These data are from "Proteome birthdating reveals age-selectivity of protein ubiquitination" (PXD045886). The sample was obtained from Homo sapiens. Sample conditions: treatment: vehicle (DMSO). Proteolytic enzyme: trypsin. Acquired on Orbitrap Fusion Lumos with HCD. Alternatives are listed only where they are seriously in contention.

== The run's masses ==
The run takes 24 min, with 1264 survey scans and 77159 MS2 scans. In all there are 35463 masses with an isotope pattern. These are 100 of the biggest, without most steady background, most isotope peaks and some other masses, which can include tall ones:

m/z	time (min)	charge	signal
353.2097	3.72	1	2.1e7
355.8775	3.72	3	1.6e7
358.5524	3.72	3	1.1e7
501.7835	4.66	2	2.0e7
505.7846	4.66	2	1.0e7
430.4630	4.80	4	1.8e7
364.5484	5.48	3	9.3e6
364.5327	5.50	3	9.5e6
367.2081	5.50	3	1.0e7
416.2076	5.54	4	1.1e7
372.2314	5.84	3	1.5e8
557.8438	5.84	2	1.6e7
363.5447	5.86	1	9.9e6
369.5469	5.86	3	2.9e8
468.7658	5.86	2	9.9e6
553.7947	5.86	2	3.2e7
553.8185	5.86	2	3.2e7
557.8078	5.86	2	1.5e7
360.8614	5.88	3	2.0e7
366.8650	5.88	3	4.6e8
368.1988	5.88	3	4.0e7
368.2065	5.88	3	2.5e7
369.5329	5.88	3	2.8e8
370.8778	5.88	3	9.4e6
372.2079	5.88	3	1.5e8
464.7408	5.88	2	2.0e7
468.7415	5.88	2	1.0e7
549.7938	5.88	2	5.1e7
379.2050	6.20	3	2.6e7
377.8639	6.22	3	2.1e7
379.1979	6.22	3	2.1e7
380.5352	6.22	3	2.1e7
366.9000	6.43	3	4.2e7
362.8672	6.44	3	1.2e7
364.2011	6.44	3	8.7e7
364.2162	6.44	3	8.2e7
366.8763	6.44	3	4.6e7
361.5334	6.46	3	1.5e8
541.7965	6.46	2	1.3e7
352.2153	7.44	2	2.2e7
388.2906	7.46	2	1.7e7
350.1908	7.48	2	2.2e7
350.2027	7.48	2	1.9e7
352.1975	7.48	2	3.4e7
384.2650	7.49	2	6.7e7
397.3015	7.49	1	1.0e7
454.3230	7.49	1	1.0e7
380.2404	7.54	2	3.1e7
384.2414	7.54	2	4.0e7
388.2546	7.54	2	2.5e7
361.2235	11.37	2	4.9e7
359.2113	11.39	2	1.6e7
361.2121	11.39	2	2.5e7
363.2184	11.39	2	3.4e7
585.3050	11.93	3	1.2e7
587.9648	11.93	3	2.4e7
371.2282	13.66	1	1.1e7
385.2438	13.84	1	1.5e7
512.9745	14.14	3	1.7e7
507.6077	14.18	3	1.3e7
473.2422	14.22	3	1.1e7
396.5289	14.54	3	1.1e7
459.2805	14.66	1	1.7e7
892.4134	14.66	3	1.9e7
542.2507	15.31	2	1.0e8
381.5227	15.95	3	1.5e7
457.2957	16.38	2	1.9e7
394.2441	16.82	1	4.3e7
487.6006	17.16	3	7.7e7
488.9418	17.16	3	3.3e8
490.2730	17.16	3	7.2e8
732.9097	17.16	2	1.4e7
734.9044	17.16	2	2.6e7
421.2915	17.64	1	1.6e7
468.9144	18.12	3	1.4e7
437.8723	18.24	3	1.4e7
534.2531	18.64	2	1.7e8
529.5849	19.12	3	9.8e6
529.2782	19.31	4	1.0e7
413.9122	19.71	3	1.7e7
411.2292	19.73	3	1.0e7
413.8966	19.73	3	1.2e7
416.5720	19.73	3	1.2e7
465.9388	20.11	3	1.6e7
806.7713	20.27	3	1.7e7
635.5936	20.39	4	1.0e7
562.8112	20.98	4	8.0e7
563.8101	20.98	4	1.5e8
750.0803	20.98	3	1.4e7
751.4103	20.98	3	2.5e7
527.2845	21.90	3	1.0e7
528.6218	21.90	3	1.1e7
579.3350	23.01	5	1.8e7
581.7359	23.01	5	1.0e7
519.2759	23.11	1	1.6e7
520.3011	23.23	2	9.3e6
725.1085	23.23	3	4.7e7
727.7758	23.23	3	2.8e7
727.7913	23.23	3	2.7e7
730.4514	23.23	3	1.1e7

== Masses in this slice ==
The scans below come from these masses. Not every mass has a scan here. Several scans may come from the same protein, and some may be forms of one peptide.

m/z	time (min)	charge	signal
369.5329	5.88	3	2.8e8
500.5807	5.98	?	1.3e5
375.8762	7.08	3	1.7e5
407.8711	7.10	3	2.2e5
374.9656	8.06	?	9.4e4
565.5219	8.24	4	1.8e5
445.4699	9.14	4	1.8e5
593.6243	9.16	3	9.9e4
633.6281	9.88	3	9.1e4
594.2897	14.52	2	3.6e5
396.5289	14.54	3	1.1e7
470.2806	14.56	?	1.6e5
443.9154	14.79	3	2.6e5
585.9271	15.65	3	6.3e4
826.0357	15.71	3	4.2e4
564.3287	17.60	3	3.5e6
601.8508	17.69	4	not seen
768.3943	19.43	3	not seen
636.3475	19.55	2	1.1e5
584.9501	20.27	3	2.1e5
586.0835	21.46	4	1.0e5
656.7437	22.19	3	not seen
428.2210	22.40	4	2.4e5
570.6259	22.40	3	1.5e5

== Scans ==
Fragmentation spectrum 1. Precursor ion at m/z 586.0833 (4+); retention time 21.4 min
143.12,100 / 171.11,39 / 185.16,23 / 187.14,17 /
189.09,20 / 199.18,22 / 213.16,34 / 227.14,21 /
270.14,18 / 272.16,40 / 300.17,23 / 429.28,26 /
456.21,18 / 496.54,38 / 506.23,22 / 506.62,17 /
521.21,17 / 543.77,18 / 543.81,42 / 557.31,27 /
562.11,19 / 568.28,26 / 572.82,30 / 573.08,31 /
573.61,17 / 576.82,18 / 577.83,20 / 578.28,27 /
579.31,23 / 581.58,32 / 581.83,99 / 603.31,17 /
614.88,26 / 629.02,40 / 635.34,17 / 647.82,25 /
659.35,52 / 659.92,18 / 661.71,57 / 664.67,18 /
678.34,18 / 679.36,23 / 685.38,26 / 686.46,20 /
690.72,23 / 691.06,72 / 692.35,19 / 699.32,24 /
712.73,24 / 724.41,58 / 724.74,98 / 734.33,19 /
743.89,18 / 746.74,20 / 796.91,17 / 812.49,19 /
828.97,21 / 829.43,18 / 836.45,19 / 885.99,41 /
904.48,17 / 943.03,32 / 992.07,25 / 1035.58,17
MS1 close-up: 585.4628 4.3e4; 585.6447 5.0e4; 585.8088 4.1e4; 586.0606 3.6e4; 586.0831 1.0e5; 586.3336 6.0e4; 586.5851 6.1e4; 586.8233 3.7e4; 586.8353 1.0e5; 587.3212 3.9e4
Sequences that fit:
- GLTSVINQKLKDDEVAQLKK(gg)	65%
- GLTSVINQK(gg)LKDDEVAQLKK	15%
- GLTSVINQKLK(gg)DDEVAQLKK	5%
- something else	15%
Same sequence; the site is what is uncertain.
Peak assignments for the first candidate: a_2 (143.12) | b_2 (171.11) | b_3 (272.16) | parent-18^4+ (581.58) | parent-17^4+ (581.83) | y_10-18^2+ (635.34) | y_16^3+ (661.71) | b_7 (685.38) | y_17^3+ (690.72) | y_18^3+ (724.41) | y_18^3+ M+1 (724.74) | y_13^2+ (828.97) | y_14^2+ (885.99) | y_16^2+ (992.07) | y_17^2+ (1035.58)

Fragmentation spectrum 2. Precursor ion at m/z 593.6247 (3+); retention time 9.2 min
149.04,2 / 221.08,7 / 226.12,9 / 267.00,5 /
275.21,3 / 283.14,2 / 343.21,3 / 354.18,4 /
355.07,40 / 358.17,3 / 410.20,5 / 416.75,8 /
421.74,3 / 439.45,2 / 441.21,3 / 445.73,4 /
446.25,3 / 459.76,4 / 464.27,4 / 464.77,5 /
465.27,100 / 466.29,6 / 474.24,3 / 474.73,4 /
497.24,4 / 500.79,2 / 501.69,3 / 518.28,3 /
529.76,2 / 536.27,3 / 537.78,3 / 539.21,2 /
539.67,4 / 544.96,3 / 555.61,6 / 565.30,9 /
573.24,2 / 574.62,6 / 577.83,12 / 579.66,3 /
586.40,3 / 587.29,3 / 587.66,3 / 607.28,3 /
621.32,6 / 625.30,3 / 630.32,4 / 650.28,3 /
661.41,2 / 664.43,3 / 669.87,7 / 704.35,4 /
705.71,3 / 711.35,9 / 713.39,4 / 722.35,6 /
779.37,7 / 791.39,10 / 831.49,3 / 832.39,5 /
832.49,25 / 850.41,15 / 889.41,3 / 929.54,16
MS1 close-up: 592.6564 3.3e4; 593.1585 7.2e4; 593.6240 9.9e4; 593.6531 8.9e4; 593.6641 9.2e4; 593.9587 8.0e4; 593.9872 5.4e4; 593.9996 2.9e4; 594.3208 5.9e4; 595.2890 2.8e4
Sequences that fit:
- DK(gg)YEPAAVSEQGDKK	90%
Peak assignments: y_2 (275.21) | b_2 (358.17) | y_8^2+ (445.73) | y_11^2+ (565.30) | b_4 (650.28) | y_6 (704.35) | y_13^2+ (711.35) | y_7 (791.39) | b_7 (889.41)

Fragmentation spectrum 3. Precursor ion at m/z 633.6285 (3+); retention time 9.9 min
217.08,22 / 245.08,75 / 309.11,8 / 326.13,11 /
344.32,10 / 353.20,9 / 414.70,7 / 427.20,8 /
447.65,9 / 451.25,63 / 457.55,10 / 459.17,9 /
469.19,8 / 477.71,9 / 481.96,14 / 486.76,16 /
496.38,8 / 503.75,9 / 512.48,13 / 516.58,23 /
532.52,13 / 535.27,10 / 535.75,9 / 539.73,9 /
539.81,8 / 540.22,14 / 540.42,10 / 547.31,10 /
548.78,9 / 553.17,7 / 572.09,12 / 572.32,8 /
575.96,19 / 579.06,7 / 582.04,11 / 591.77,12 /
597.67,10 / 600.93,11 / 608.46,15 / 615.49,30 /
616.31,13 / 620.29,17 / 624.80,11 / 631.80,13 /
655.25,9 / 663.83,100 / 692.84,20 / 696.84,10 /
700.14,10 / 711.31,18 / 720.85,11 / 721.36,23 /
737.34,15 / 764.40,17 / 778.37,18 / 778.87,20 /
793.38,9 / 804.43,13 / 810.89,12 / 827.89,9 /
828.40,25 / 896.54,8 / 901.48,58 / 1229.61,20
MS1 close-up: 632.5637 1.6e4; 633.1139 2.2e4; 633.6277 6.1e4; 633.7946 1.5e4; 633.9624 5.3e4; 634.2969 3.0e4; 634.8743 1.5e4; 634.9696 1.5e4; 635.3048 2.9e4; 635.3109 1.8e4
Sequences that fit:
- DEVDGGPPC(cam)APGGTAK(gg)TR	90%
Peak assignments: a_2 (217.08) | b_2 (245.08) | b_3-18 (326.13) | y_8^2+ (451.25) | b_4 (459.17) | y_9^2+ (486.76) | int PC(cam)APGG (540.22) | y_4-17 (572.32) | y_12^2+ (663.83) | y_14^2+ (720.85) | y_15^2+ (778.37) | y_15^2+ M+1 (778.87) | y_7 (804.43) | y_8 (901.48) | y_11 (1229.61)

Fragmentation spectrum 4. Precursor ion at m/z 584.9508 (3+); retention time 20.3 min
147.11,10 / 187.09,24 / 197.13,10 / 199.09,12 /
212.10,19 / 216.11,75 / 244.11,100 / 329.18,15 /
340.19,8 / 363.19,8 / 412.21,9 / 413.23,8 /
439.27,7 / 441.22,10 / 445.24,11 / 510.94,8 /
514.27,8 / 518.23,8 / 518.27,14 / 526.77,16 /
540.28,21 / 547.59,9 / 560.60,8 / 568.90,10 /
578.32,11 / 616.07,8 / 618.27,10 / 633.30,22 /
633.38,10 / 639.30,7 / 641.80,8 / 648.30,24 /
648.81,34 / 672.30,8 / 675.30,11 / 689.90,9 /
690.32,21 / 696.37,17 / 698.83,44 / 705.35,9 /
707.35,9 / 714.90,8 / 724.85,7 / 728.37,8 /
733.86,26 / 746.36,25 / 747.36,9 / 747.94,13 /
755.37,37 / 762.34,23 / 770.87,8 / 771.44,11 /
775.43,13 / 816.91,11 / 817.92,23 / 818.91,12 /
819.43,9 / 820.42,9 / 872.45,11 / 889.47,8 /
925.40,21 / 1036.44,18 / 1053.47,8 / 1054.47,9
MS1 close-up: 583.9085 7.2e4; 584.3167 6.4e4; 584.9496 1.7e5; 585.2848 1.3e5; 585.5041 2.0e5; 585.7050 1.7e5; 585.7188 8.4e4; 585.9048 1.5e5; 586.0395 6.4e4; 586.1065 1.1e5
Sequences that fit:
- GWLTK(gg)QYEDGQWK	99%
Peak assignments: y_1 (147.11) | a_2 (216.11) | b_2 (244.11) | y_8-18^2+ (518.23) | y_4 (518.27) | y_5 (633.30) | y_9-18^2+ (639.30) | y_9^2+ (648.30) | y_9^2+ M+1 (648.81) | y_10^2+ (698.83) | y_11-18^2+ (746.36) | y_11^2+ (755.37) | y_6 (762.34) | y_7 (925.40) | y_8-17 (1036.44) | y_8 (1053.47) | y_8 M+1 (1054.47)

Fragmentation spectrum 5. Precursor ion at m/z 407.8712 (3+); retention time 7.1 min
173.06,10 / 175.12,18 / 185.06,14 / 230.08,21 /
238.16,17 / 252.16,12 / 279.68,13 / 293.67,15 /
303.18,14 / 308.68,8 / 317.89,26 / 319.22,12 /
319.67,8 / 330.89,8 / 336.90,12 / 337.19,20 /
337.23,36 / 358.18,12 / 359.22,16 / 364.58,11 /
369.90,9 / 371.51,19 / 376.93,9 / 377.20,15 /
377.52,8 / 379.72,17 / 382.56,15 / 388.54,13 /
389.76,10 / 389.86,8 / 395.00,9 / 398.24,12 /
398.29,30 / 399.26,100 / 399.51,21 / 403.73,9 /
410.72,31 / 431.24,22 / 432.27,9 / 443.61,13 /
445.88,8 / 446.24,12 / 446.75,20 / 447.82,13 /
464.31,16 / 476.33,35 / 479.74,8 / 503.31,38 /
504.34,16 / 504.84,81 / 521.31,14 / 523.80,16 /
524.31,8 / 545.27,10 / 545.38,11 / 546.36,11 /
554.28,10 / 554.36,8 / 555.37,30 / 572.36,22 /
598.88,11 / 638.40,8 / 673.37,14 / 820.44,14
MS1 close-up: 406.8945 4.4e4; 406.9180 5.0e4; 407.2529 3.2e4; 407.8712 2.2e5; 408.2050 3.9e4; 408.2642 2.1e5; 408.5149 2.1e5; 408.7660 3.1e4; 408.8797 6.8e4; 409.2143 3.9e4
Sequences that fit:
- DNTAFK(gg)QQR	99%
Peak assignments: y_1 (175.12) | b_2 (230.08) | y_2 (303.18) | y_4^2+ (337.19) | y_5^2+ (410.72) | y_3 (431.24) | y_6^2+ (446.24) | y_8-17^2+ (545.27) | y_4 (673.37) | y_5 (820.44)

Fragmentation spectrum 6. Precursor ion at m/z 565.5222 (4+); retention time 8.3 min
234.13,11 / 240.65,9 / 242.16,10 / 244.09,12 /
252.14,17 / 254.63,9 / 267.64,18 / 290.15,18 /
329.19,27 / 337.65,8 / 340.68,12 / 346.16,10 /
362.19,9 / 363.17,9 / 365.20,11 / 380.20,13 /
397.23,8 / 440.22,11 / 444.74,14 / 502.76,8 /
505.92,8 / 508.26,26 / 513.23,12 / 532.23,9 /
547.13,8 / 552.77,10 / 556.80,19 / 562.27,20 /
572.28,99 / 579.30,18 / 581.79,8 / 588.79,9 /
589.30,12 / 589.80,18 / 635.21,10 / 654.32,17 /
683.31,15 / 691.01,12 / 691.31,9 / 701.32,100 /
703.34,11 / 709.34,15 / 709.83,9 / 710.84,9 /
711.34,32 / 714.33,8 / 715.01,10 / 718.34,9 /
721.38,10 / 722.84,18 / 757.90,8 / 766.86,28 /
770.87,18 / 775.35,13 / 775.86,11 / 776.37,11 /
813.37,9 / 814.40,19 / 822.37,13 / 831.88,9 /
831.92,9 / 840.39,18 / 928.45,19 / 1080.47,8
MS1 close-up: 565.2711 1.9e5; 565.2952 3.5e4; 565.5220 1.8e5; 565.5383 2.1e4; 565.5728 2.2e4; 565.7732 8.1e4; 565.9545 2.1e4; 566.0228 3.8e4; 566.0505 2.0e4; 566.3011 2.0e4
Sequences that fit: none found

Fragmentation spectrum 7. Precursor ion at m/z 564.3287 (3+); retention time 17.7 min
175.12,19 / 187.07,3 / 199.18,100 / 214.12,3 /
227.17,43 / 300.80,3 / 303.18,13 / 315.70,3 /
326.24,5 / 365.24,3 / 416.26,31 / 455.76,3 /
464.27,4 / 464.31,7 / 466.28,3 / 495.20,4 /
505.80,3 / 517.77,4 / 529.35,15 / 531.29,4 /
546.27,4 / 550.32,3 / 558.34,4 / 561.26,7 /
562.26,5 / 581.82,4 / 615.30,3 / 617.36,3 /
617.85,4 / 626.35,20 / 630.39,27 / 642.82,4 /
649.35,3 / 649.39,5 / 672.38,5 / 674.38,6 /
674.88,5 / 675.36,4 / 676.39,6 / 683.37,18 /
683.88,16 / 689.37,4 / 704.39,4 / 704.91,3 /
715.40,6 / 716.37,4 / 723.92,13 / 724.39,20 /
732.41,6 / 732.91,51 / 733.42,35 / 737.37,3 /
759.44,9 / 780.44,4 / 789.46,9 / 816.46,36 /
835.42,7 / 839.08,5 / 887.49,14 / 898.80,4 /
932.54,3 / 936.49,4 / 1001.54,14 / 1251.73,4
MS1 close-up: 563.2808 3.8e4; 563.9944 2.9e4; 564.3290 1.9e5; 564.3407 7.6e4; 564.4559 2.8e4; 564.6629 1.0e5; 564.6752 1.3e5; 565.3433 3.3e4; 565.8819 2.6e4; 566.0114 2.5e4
Sequences that fit: unidentified

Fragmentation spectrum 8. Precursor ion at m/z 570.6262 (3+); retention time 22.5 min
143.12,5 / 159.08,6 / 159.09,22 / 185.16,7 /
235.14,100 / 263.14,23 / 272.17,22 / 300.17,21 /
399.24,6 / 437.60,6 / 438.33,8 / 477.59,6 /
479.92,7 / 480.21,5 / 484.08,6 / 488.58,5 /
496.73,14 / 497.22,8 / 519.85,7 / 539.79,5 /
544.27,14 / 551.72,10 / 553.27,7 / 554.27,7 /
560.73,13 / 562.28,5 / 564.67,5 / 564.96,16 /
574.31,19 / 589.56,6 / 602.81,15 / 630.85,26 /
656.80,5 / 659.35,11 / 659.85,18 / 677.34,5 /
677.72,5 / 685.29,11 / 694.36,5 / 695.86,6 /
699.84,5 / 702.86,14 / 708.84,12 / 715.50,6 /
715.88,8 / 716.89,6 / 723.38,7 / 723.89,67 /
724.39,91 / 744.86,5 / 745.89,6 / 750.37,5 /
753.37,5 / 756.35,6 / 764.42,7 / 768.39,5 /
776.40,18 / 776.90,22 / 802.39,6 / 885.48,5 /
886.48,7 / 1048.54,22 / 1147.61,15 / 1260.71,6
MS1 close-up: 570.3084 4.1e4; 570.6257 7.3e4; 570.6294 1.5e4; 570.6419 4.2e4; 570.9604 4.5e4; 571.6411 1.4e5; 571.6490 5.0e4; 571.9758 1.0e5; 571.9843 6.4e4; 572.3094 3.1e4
Sequences that fit:
- GTFSLVIHAVHEEDR	99%
Peak assignments: b_2 (159.08) | y_8^2+ (496.73) | y_9-18^2+ (544.27) | y_9^2+ (553.27) | y_10^2+ (602.81) | y_11^2+ (659.35) | y_5 (685.29) | y_12^2+ (702.86) | y_13^2+ (776.40) | y_13^2+ M+1 (776.90)

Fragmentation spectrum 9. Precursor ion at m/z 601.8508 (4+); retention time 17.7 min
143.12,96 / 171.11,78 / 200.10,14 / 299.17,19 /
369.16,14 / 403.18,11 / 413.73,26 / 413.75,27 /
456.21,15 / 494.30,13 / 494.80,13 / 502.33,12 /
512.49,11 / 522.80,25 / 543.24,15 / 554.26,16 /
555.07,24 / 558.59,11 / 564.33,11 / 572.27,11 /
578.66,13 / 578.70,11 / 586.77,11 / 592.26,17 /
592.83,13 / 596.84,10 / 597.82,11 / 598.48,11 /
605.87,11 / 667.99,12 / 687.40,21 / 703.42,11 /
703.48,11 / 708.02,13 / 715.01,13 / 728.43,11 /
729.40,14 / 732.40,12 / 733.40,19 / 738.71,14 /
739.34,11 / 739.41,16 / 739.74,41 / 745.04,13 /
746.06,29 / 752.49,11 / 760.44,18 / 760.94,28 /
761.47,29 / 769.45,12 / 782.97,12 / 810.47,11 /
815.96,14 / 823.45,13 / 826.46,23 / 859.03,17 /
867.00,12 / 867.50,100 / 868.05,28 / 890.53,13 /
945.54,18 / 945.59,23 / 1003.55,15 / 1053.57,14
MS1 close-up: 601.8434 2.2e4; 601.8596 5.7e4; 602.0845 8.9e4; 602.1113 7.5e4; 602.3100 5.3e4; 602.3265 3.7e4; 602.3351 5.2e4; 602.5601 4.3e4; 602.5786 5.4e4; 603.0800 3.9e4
Sequences that fit: no reliable match

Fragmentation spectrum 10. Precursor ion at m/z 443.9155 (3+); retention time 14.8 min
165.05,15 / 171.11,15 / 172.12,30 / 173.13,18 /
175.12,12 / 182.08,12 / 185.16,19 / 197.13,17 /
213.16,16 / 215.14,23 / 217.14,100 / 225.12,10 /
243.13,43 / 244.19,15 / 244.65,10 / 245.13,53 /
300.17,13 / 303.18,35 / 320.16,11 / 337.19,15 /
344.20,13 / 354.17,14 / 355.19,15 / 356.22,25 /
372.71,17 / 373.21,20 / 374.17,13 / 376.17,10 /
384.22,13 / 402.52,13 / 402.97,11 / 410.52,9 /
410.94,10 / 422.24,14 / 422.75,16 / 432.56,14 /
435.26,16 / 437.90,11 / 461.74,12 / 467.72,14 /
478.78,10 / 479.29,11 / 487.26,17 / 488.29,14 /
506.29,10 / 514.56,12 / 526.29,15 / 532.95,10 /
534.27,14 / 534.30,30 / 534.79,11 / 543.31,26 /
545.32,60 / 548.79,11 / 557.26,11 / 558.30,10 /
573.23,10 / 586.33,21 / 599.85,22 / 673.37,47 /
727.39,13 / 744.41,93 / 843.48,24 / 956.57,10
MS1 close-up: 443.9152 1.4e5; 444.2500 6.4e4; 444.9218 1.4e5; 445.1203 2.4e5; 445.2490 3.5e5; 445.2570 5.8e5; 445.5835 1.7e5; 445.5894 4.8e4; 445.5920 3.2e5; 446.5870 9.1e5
Sequences that fit:
- MLELVAQK(gg)QR	99%
Peak assignments: int VA (171.11) | y_1 (175.12) | int LV-28 (185.16) | int LV (213.16) | int LE-28 (215.14) | a_2 (217.14) | int LE-18 (225.12) | int LE (243.13) | b_2 (245.13) | y_2 (303.18) | y_4^2+ (337.19) | int LEL (356.22) | y_5^2+ (372.71) | b_3 (374.17) | y_6^2+ (422.24) | y_6^2+ M+1 (422.75) | y_7^2+ (478.78) | y_7^2+ M+1 (479.29) | b_4 (487.26) | y_8-18^2+ (534.30) | y_8-17^2+ (534.79) | y_8^2+ (543.31) | y_3 (545.32) | b_5 (586.33) | y_9^2+ (599.85) | y_4 (673.37) | y_5-17 (727.39) | y_5 (744.41) | y_6 (843.48) | y_7 (956.57)

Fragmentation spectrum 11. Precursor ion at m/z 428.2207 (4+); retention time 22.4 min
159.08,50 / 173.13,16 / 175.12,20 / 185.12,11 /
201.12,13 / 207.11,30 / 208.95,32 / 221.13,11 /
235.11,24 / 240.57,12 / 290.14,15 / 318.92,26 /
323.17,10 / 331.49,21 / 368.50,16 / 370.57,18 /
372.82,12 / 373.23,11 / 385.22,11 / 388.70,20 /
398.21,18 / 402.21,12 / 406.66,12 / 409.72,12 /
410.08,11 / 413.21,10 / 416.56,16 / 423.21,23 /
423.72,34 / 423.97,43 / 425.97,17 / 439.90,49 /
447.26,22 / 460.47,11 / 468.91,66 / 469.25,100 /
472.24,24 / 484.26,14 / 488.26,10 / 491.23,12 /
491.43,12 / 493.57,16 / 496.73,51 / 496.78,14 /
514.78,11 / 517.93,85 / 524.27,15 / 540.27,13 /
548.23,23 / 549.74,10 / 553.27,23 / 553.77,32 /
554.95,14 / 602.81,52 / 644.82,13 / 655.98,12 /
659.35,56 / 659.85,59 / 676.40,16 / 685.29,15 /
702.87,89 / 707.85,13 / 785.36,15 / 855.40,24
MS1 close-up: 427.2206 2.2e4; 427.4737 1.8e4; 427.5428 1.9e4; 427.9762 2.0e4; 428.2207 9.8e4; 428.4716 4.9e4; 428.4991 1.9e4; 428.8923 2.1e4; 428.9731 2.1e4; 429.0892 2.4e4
The same neutral mass as scan 8, at another charge and at about the same time. Recurring here: scan 8's b_2, y_5, y_8^2+, y_9^2+, y_10^2+, y_11^2+ and y_12^2+.
Sequences that fit:
- GTFSLVIHAVHEEDR	99%
Peak assignments: b_2 (159.08) | int SL-28 (173.13) | y_1 (175.12) | int SL (201.12) | int FS-28 (207.11) | int FS (235.11) | y_2 (290.14) | y_8^3+ (331.49) | y_13^4+ (388.70) | y_10^3+ (402.21) | parent-18^4+ (423.72) | parent-18^4+ M+1 (423.97) | y_11^3+ (439.90) | int FSLV (447.26) | y_12^3+ (468.91) | y_12^3+ M+1 (469.25) | y_8^2+ (496.73) | y_13^3+ (517.93) | y_4 (548.23) | y_9^2+ (553.27) | y_10^2+ (602.81) | y_11^2+ (659.35) | y_11^2+ M+1 (659.85) | y_5 (685.29) | y_12^2+ (702.87) | y_7 (855.40)

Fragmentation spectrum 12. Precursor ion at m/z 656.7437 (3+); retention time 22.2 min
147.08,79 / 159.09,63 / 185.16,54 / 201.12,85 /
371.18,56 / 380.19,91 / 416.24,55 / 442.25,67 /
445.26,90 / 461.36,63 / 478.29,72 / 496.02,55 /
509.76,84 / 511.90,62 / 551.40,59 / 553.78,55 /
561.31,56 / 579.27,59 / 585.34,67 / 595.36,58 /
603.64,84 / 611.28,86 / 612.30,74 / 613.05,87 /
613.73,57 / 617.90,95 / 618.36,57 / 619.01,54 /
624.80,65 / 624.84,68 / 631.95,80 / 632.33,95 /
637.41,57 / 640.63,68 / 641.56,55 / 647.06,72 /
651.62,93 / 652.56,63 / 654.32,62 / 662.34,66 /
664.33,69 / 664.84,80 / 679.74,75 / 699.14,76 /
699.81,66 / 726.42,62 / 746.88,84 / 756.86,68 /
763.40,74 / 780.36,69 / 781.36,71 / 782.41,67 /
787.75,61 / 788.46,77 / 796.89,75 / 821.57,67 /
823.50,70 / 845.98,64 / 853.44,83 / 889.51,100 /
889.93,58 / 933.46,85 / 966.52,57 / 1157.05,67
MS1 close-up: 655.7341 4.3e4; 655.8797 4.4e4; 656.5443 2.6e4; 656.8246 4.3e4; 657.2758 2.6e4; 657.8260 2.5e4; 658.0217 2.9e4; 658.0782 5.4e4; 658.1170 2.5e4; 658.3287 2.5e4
Sequences that fit:
- TLC(cam)GVMR(+10)IGLVAK(+8)GLLIK(+8)	40%
- something else	60%
Peak assignments: y_5 (551.40)

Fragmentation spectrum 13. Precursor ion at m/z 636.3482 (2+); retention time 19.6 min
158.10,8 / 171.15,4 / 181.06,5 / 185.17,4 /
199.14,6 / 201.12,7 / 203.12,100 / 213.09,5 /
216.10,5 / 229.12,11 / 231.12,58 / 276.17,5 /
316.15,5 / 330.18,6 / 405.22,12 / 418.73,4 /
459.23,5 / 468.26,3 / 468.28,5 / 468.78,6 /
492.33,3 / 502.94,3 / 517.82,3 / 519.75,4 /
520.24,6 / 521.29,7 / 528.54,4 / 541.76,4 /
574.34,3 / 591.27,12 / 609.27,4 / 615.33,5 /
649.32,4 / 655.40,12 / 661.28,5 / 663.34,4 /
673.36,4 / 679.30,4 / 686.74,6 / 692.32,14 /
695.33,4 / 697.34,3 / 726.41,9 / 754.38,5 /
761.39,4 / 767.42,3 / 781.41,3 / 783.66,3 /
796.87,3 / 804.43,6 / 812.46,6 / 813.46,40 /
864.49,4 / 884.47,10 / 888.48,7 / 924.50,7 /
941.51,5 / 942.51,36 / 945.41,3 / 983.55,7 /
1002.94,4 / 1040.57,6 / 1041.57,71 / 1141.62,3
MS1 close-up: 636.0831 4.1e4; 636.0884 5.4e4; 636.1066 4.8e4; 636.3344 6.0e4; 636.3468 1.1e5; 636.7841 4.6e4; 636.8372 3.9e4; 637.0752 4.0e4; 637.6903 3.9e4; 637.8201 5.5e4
Sequences that fit:
- MVVESAYEVIK(+4)	95%
Peak assignments: int VV-28 (171.15) | int VV (199.14) | int VE-28 (201.12) | a_2 (203.12) | int VE (229.12) | b_2 (231.12) | int VES (316.15) | b_3 (330.18) | b_4 (459.23) | y_4 (492.33) | y_9^2+ (521.29) | y_5 (655.40) | y_7 (813.46) | y_8-18 (924.50) | y_8 (942.51) | y_9 (1041.57)

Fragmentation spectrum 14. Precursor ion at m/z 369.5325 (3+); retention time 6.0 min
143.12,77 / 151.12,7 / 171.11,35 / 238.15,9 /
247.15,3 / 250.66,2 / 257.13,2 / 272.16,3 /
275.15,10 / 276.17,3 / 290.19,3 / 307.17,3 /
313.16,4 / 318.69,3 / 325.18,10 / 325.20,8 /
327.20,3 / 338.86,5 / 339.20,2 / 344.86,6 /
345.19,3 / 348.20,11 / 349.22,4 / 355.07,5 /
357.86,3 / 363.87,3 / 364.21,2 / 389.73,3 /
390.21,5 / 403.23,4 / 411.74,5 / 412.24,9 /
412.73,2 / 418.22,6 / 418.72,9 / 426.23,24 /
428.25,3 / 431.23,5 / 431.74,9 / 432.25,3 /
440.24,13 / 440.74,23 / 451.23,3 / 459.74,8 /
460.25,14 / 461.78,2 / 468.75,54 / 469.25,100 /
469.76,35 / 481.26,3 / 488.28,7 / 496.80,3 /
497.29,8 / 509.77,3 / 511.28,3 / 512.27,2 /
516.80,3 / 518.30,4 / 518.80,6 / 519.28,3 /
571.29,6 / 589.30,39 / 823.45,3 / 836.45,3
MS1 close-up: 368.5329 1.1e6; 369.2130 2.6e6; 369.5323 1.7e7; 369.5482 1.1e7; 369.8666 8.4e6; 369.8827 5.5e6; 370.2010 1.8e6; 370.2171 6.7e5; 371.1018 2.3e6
Sequences that fit: not identified

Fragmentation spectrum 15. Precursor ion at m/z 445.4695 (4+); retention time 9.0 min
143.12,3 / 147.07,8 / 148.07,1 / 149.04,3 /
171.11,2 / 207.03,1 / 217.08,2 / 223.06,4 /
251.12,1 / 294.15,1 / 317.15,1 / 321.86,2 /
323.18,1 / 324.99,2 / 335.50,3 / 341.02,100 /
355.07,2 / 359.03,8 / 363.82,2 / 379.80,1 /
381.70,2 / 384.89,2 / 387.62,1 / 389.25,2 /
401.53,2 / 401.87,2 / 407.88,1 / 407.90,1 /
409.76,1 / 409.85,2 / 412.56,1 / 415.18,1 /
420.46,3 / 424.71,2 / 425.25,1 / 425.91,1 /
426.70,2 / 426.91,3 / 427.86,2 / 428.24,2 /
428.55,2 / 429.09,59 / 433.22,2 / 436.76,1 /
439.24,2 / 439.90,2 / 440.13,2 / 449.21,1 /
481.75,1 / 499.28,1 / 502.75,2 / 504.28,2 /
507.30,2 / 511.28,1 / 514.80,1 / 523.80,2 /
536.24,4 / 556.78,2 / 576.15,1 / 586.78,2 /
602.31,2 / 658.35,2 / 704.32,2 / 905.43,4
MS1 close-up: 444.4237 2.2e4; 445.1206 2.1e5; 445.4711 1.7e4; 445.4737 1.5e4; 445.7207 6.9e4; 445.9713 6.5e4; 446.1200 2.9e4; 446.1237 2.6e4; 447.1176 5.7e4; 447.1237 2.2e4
Sequences that fit:
- DKYEPAAVSEQGDKK(gg)	55%
- DKYEPAAVSEQGDK(gg)K	35%
Same sequence; the site is what is uncertain.
Peak assignments for the first candidate: b_5^2+ (317.15) | y_8^3+ (335.50) | y_2 (389.25) | y_8^2+ (502.75) | y_3 (504.28) | b_4 (536.24) | b_6 (704.32) | y_7 (905.43)

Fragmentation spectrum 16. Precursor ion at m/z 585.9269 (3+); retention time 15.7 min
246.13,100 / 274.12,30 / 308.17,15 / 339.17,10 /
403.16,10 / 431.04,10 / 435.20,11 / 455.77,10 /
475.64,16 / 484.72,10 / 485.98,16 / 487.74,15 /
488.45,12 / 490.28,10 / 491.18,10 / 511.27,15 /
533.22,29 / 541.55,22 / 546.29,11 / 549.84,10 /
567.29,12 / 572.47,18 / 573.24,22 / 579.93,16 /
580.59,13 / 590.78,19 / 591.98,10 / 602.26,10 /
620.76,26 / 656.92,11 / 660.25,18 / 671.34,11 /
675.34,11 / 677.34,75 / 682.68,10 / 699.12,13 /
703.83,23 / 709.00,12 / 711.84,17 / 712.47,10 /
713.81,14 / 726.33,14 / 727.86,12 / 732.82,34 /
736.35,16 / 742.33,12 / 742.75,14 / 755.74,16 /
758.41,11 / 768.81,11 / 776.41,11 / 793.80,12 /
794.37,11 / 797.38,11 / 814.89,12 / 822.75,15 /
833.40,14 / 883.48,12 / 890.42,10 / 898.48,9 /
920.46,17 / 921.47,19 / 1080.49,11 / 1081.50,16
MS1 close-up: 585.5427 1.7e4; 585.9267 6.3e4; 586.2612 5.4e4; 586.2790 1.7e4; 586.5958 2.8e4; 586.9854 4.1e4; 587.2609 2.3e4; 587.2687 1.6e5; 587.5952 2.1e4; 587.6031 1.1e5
Sequences that fit:
- C(cam)IELC(cam)C(cam)GSVK(gg)EMR	99%
Peak assignments: a_2 (246.13) | b_2 (274.12) | y_4^2+ (339.17) | b_3 (403.16) | y_3 (435.20) | y_9^2+ (620.76) | y_4 (677.34) | y_11-18^2+ (732.82) | y_5 (776.41) | y_7 (920.46) | y_7 M+1 (921.47) | y_8 (1080.49)

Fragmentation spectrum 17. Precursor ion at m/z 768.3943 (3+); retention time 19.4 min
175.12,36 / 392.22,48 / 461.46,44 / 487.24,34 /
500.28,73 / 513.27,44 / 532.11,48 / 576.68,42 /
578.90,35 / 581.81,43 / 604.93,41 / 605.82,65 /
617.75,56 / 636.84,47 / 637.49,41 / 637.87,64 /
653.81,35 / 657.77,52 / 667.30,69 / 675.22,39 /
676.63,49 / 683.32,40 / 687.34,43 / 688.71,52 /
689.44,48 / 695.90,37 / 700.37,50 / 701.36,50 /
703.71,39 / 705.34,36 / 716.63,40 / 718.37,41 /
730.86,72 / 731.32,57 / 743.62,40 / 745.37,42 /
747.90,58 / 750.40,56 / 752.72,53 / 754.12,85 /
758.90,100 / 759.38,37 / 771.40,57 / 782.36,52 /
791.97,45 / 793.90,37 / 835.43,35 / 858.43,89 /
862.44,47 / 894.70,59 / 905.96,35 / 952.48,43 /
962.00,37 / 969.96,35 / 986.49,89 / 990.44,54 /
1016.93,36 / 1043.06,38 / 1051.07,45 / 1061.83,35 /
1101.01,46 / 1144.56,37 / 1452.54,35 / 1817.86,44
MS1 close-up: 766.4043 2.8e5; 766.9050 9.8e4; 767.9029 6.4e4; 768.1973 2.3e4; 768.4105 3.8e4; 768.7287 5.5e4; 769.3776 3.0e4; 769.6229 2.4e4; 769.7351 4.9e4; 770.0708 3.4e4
Sequences that fit:
- K(gg)QSVFSAPSLSAGASAAEPLDR	90%
Peak assignments: y_1 (175.12) | y_4 (500.28) | b_5-17 (687.34) | y_6 (700.37) | y_7 (771.40) | y_8 (858.43) | b_7 (862.44) | y_10 (986.49) | y_12 (1144.56)

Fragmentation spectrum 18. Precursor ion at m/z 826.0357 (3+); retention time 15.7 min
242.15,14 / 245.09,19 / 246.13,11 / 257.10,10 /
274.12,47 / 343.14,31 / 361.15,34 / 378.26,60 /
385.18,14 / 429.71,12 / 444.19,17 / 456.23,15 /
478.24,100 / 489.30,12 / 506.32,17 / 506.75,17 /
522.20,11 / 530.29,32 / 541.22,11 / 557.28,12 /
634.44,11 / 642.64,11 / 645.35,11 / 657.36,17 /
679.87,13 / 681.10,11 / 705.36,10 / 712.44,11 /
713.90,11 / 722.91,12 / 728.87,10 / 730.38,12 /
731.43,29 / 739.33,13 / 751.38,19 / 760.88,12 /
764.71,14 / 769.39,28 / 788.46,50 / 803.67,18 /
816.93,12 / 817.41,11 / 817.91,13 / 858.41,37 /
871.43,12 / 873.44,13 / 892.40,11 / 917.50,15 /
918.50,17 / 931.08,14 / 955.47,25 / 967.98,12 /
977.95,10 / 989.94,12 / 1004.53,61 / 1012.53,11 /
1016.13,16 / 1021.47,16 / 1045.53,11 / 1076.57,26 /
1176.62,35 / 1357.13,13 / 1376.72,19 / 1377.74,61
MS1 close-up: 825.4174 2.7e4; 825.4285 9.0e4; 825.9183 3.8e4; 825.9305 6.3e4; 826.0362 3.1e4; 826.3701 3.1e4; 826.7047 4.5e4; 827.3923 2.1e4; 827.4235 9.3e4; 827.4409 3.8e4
Sequences that fit:
- (ac)-AMNYNAK(gg)DEVDGGPPC(cam)APGGTAK	90%
Peak assignments: b_2 (245.09) | y_9^2+ (429.71) | y_10^2+ (478.24) | y_11^2+ (506.75) | b_4 (522.20) | y_6 (530.29) | y_9 (858.41) | y_10 (955.47) | y_19^2+ (977.95)

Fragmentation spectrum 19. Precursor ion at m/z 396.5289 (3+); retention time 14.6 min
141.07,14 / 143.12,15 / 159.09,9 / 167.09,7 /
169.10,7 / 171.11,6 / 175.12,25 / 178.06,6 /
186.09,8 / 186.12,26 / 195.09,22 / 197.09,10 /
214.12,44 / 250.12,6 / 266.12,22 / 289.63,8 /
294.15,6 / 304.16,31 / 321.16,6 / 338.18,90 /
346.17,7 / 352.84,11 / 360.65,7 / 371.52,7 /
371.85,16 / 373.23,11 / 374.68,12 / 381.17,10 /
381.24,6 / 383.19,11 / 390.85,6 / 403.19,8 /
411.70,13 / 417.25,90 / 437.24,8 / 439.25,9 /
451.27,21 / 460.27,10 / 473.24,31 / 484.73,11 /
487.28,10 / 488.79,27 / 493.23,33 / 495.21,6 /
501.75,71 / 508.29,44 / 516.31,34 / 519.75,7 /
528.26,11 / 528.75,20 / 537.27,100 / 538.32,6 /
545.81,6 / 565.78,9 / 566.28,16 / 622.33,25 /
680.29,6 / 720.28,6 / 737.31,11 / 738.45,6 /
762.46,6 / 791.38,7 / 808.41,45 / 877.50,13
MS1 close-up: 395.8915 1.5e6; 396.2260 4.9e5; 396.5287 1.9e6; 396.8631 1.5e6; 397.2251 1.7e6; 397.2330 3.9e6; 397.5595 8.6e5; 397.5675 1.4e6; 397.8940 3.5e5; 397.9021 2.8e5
Sequences that fit:
- GGAGHWNGLYR	99%
Peak assignments: int GL-28 (143.12) | immonium W (159.09) | int GH-28 (167.09) | int GL (171.11) | y_1 (175.12) | b_3 (186.09) | int GH (195.09) | int AGH (266.12) | y_2-17 (321.16) | y_2 (338.18) | b_8-17^2+ (360.65) | int GHW (381.17) | parent-17^3+ (390.85) | y_3 (451.27) | y_7^2+ (473.24) | y_8-17^2+ (493.23) | int GHWN (495.21) | y_8^2+ (501.75) | y_4 (508.29) | y_9-17^2+ (528.75) | y_9^2+ (537.27) | y_10^2+ (565.78) | y_5 (622.33) | b_7 (680.29) | b_8-17 (720.28) | b_8 (737.31) | y_6-17 (791.38) | y_6 (808.41)

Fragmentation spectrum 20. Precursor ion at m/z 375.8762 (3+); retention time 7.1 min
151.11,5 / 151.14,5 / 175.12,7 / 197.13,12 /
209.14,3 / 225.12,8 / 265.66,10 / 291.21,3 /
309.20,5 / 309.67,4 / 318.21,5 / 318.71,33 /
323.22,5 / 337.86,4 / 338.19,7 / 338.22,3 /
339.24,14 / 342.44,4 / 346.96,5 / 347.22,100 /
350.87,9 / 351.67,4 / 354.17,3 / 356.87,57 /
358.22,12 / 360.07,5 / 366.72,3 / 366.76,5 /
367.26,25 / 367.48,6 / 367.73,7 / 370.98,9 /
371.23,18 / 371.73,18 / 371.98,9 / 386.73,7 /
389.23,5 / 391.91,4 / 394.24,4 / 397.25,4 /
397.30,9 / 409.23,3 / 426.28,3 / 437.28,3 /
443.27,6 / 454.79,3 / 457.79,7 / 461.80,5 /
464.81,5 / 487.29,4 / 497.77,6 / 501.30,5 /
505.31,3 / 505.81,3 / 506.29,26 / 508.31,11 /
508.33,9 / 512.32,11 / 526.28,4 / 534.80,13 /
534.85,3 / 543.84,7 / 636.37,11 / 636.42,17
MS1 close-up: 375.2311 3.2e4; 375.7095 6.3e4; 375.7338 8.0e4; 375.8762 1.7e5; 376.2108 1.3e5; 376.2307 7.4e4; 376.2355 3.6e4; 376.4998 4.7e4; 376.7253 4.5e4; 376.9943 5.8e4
Sequences that fit:
- (pyro)-QELK(gg)QRAR	35%
- something else	65%
Peak assignments: y_1 (175.12) | y_4^2+ (265.66) | b_3 (354.17) | y_5^2+ (386.73) | y_6^2+ (443.27)

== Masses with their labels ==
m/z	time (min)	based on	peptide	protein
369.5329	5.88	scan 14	not assigned	-
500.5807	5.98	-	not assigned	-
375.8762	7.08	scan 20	(pyro)-QELK(gg)QRAR (only a guess)	EEF2, if the peptide is right
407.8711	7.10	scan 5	DNTAFK(gg)QQR	TMEM30A
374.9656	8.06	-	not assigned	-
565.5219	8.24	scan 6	not assigned	-
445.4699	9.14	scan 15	DKYEPAAVSEQGDKK(gg) (site uncertain)	ATP1A1
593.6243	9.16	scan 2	DK(gg)YEPAAVSEQGDKK	ATP1A1
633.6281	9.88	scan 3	DEVDGGPPC(cam)APGGTAK(gg)TR	TMEM30A
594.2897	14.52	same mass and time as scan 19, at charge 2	GGAGHWNGLYR	ITPR3
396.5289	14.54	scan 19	GGAGHWNGLYR	ITPR3
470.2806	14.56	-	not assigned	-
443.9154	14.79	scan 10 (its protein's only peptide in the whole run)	MLELVAQK(gg)QR	UBXN1 (rests on one peptide)
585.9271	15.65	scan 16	C(cam)IELC(cam)C(cam)GSVK(gg)EMR	ATP1A1
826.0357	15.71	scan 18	(ac)-AMNYNAK(gg)DEVDGGPPC(cam)APGGTAK	TMEM30A
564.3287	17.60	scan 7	not assigned	-
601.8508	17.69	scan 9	not assigned	-
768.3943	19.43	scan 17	K(gg)QSVFSAPSLSAGASAAEPLDR	ITPR3
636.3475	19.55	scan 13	MVVESAYEVIK(+4)	LDHB
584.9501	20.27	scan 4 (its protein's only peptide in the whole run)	GWLTK(gg)QYEDGQWK	MPRIP (rests on one peptide)
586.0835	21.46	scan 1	GLTSVINQKLKDDEVAQLKK(gg) (site uncertain)	LDHB
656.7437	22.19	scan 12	TLC(cam)GVMR(+10)IGLVAK(+8)GLLIK(+8) (only a guess)	STRBP, if the peptide is right
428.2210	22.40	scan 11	GTFSLVIHAVHEEDR	MYLK
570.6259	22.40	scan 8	GTFSLVIHAVHEEDR	MYLK

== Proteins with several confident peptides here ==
- Scans 1 and 13: 2 peptides of L-lactate dehydrogenase B chain (LDHB, P07195). These scans cover residues 234-244 and 300-319 of its 334 residues.
- Scans 2, 15 and 16: 2 peptides of Sodium/potassium-transporting ATPase subunit alpha-1 (ATP1A1, P05023). These scans cover residues 8-22 and 459-471 of its 1023 residues.
- Scans 3, 5 and 18: 3 peptides of Cell cycle control protein 50A (TMEM30A, Q9NV96). These scans cover residues 2-26 and 29-37 of its 361 residues.
- Scans 17 and 19: 2 peptides of Inositol 1,4,5-trisphosphate-gated calcium channel ITPR3 (ITPR3, Q14573). These scans cover residues 295-305 and 932-953 of its 2671 residues.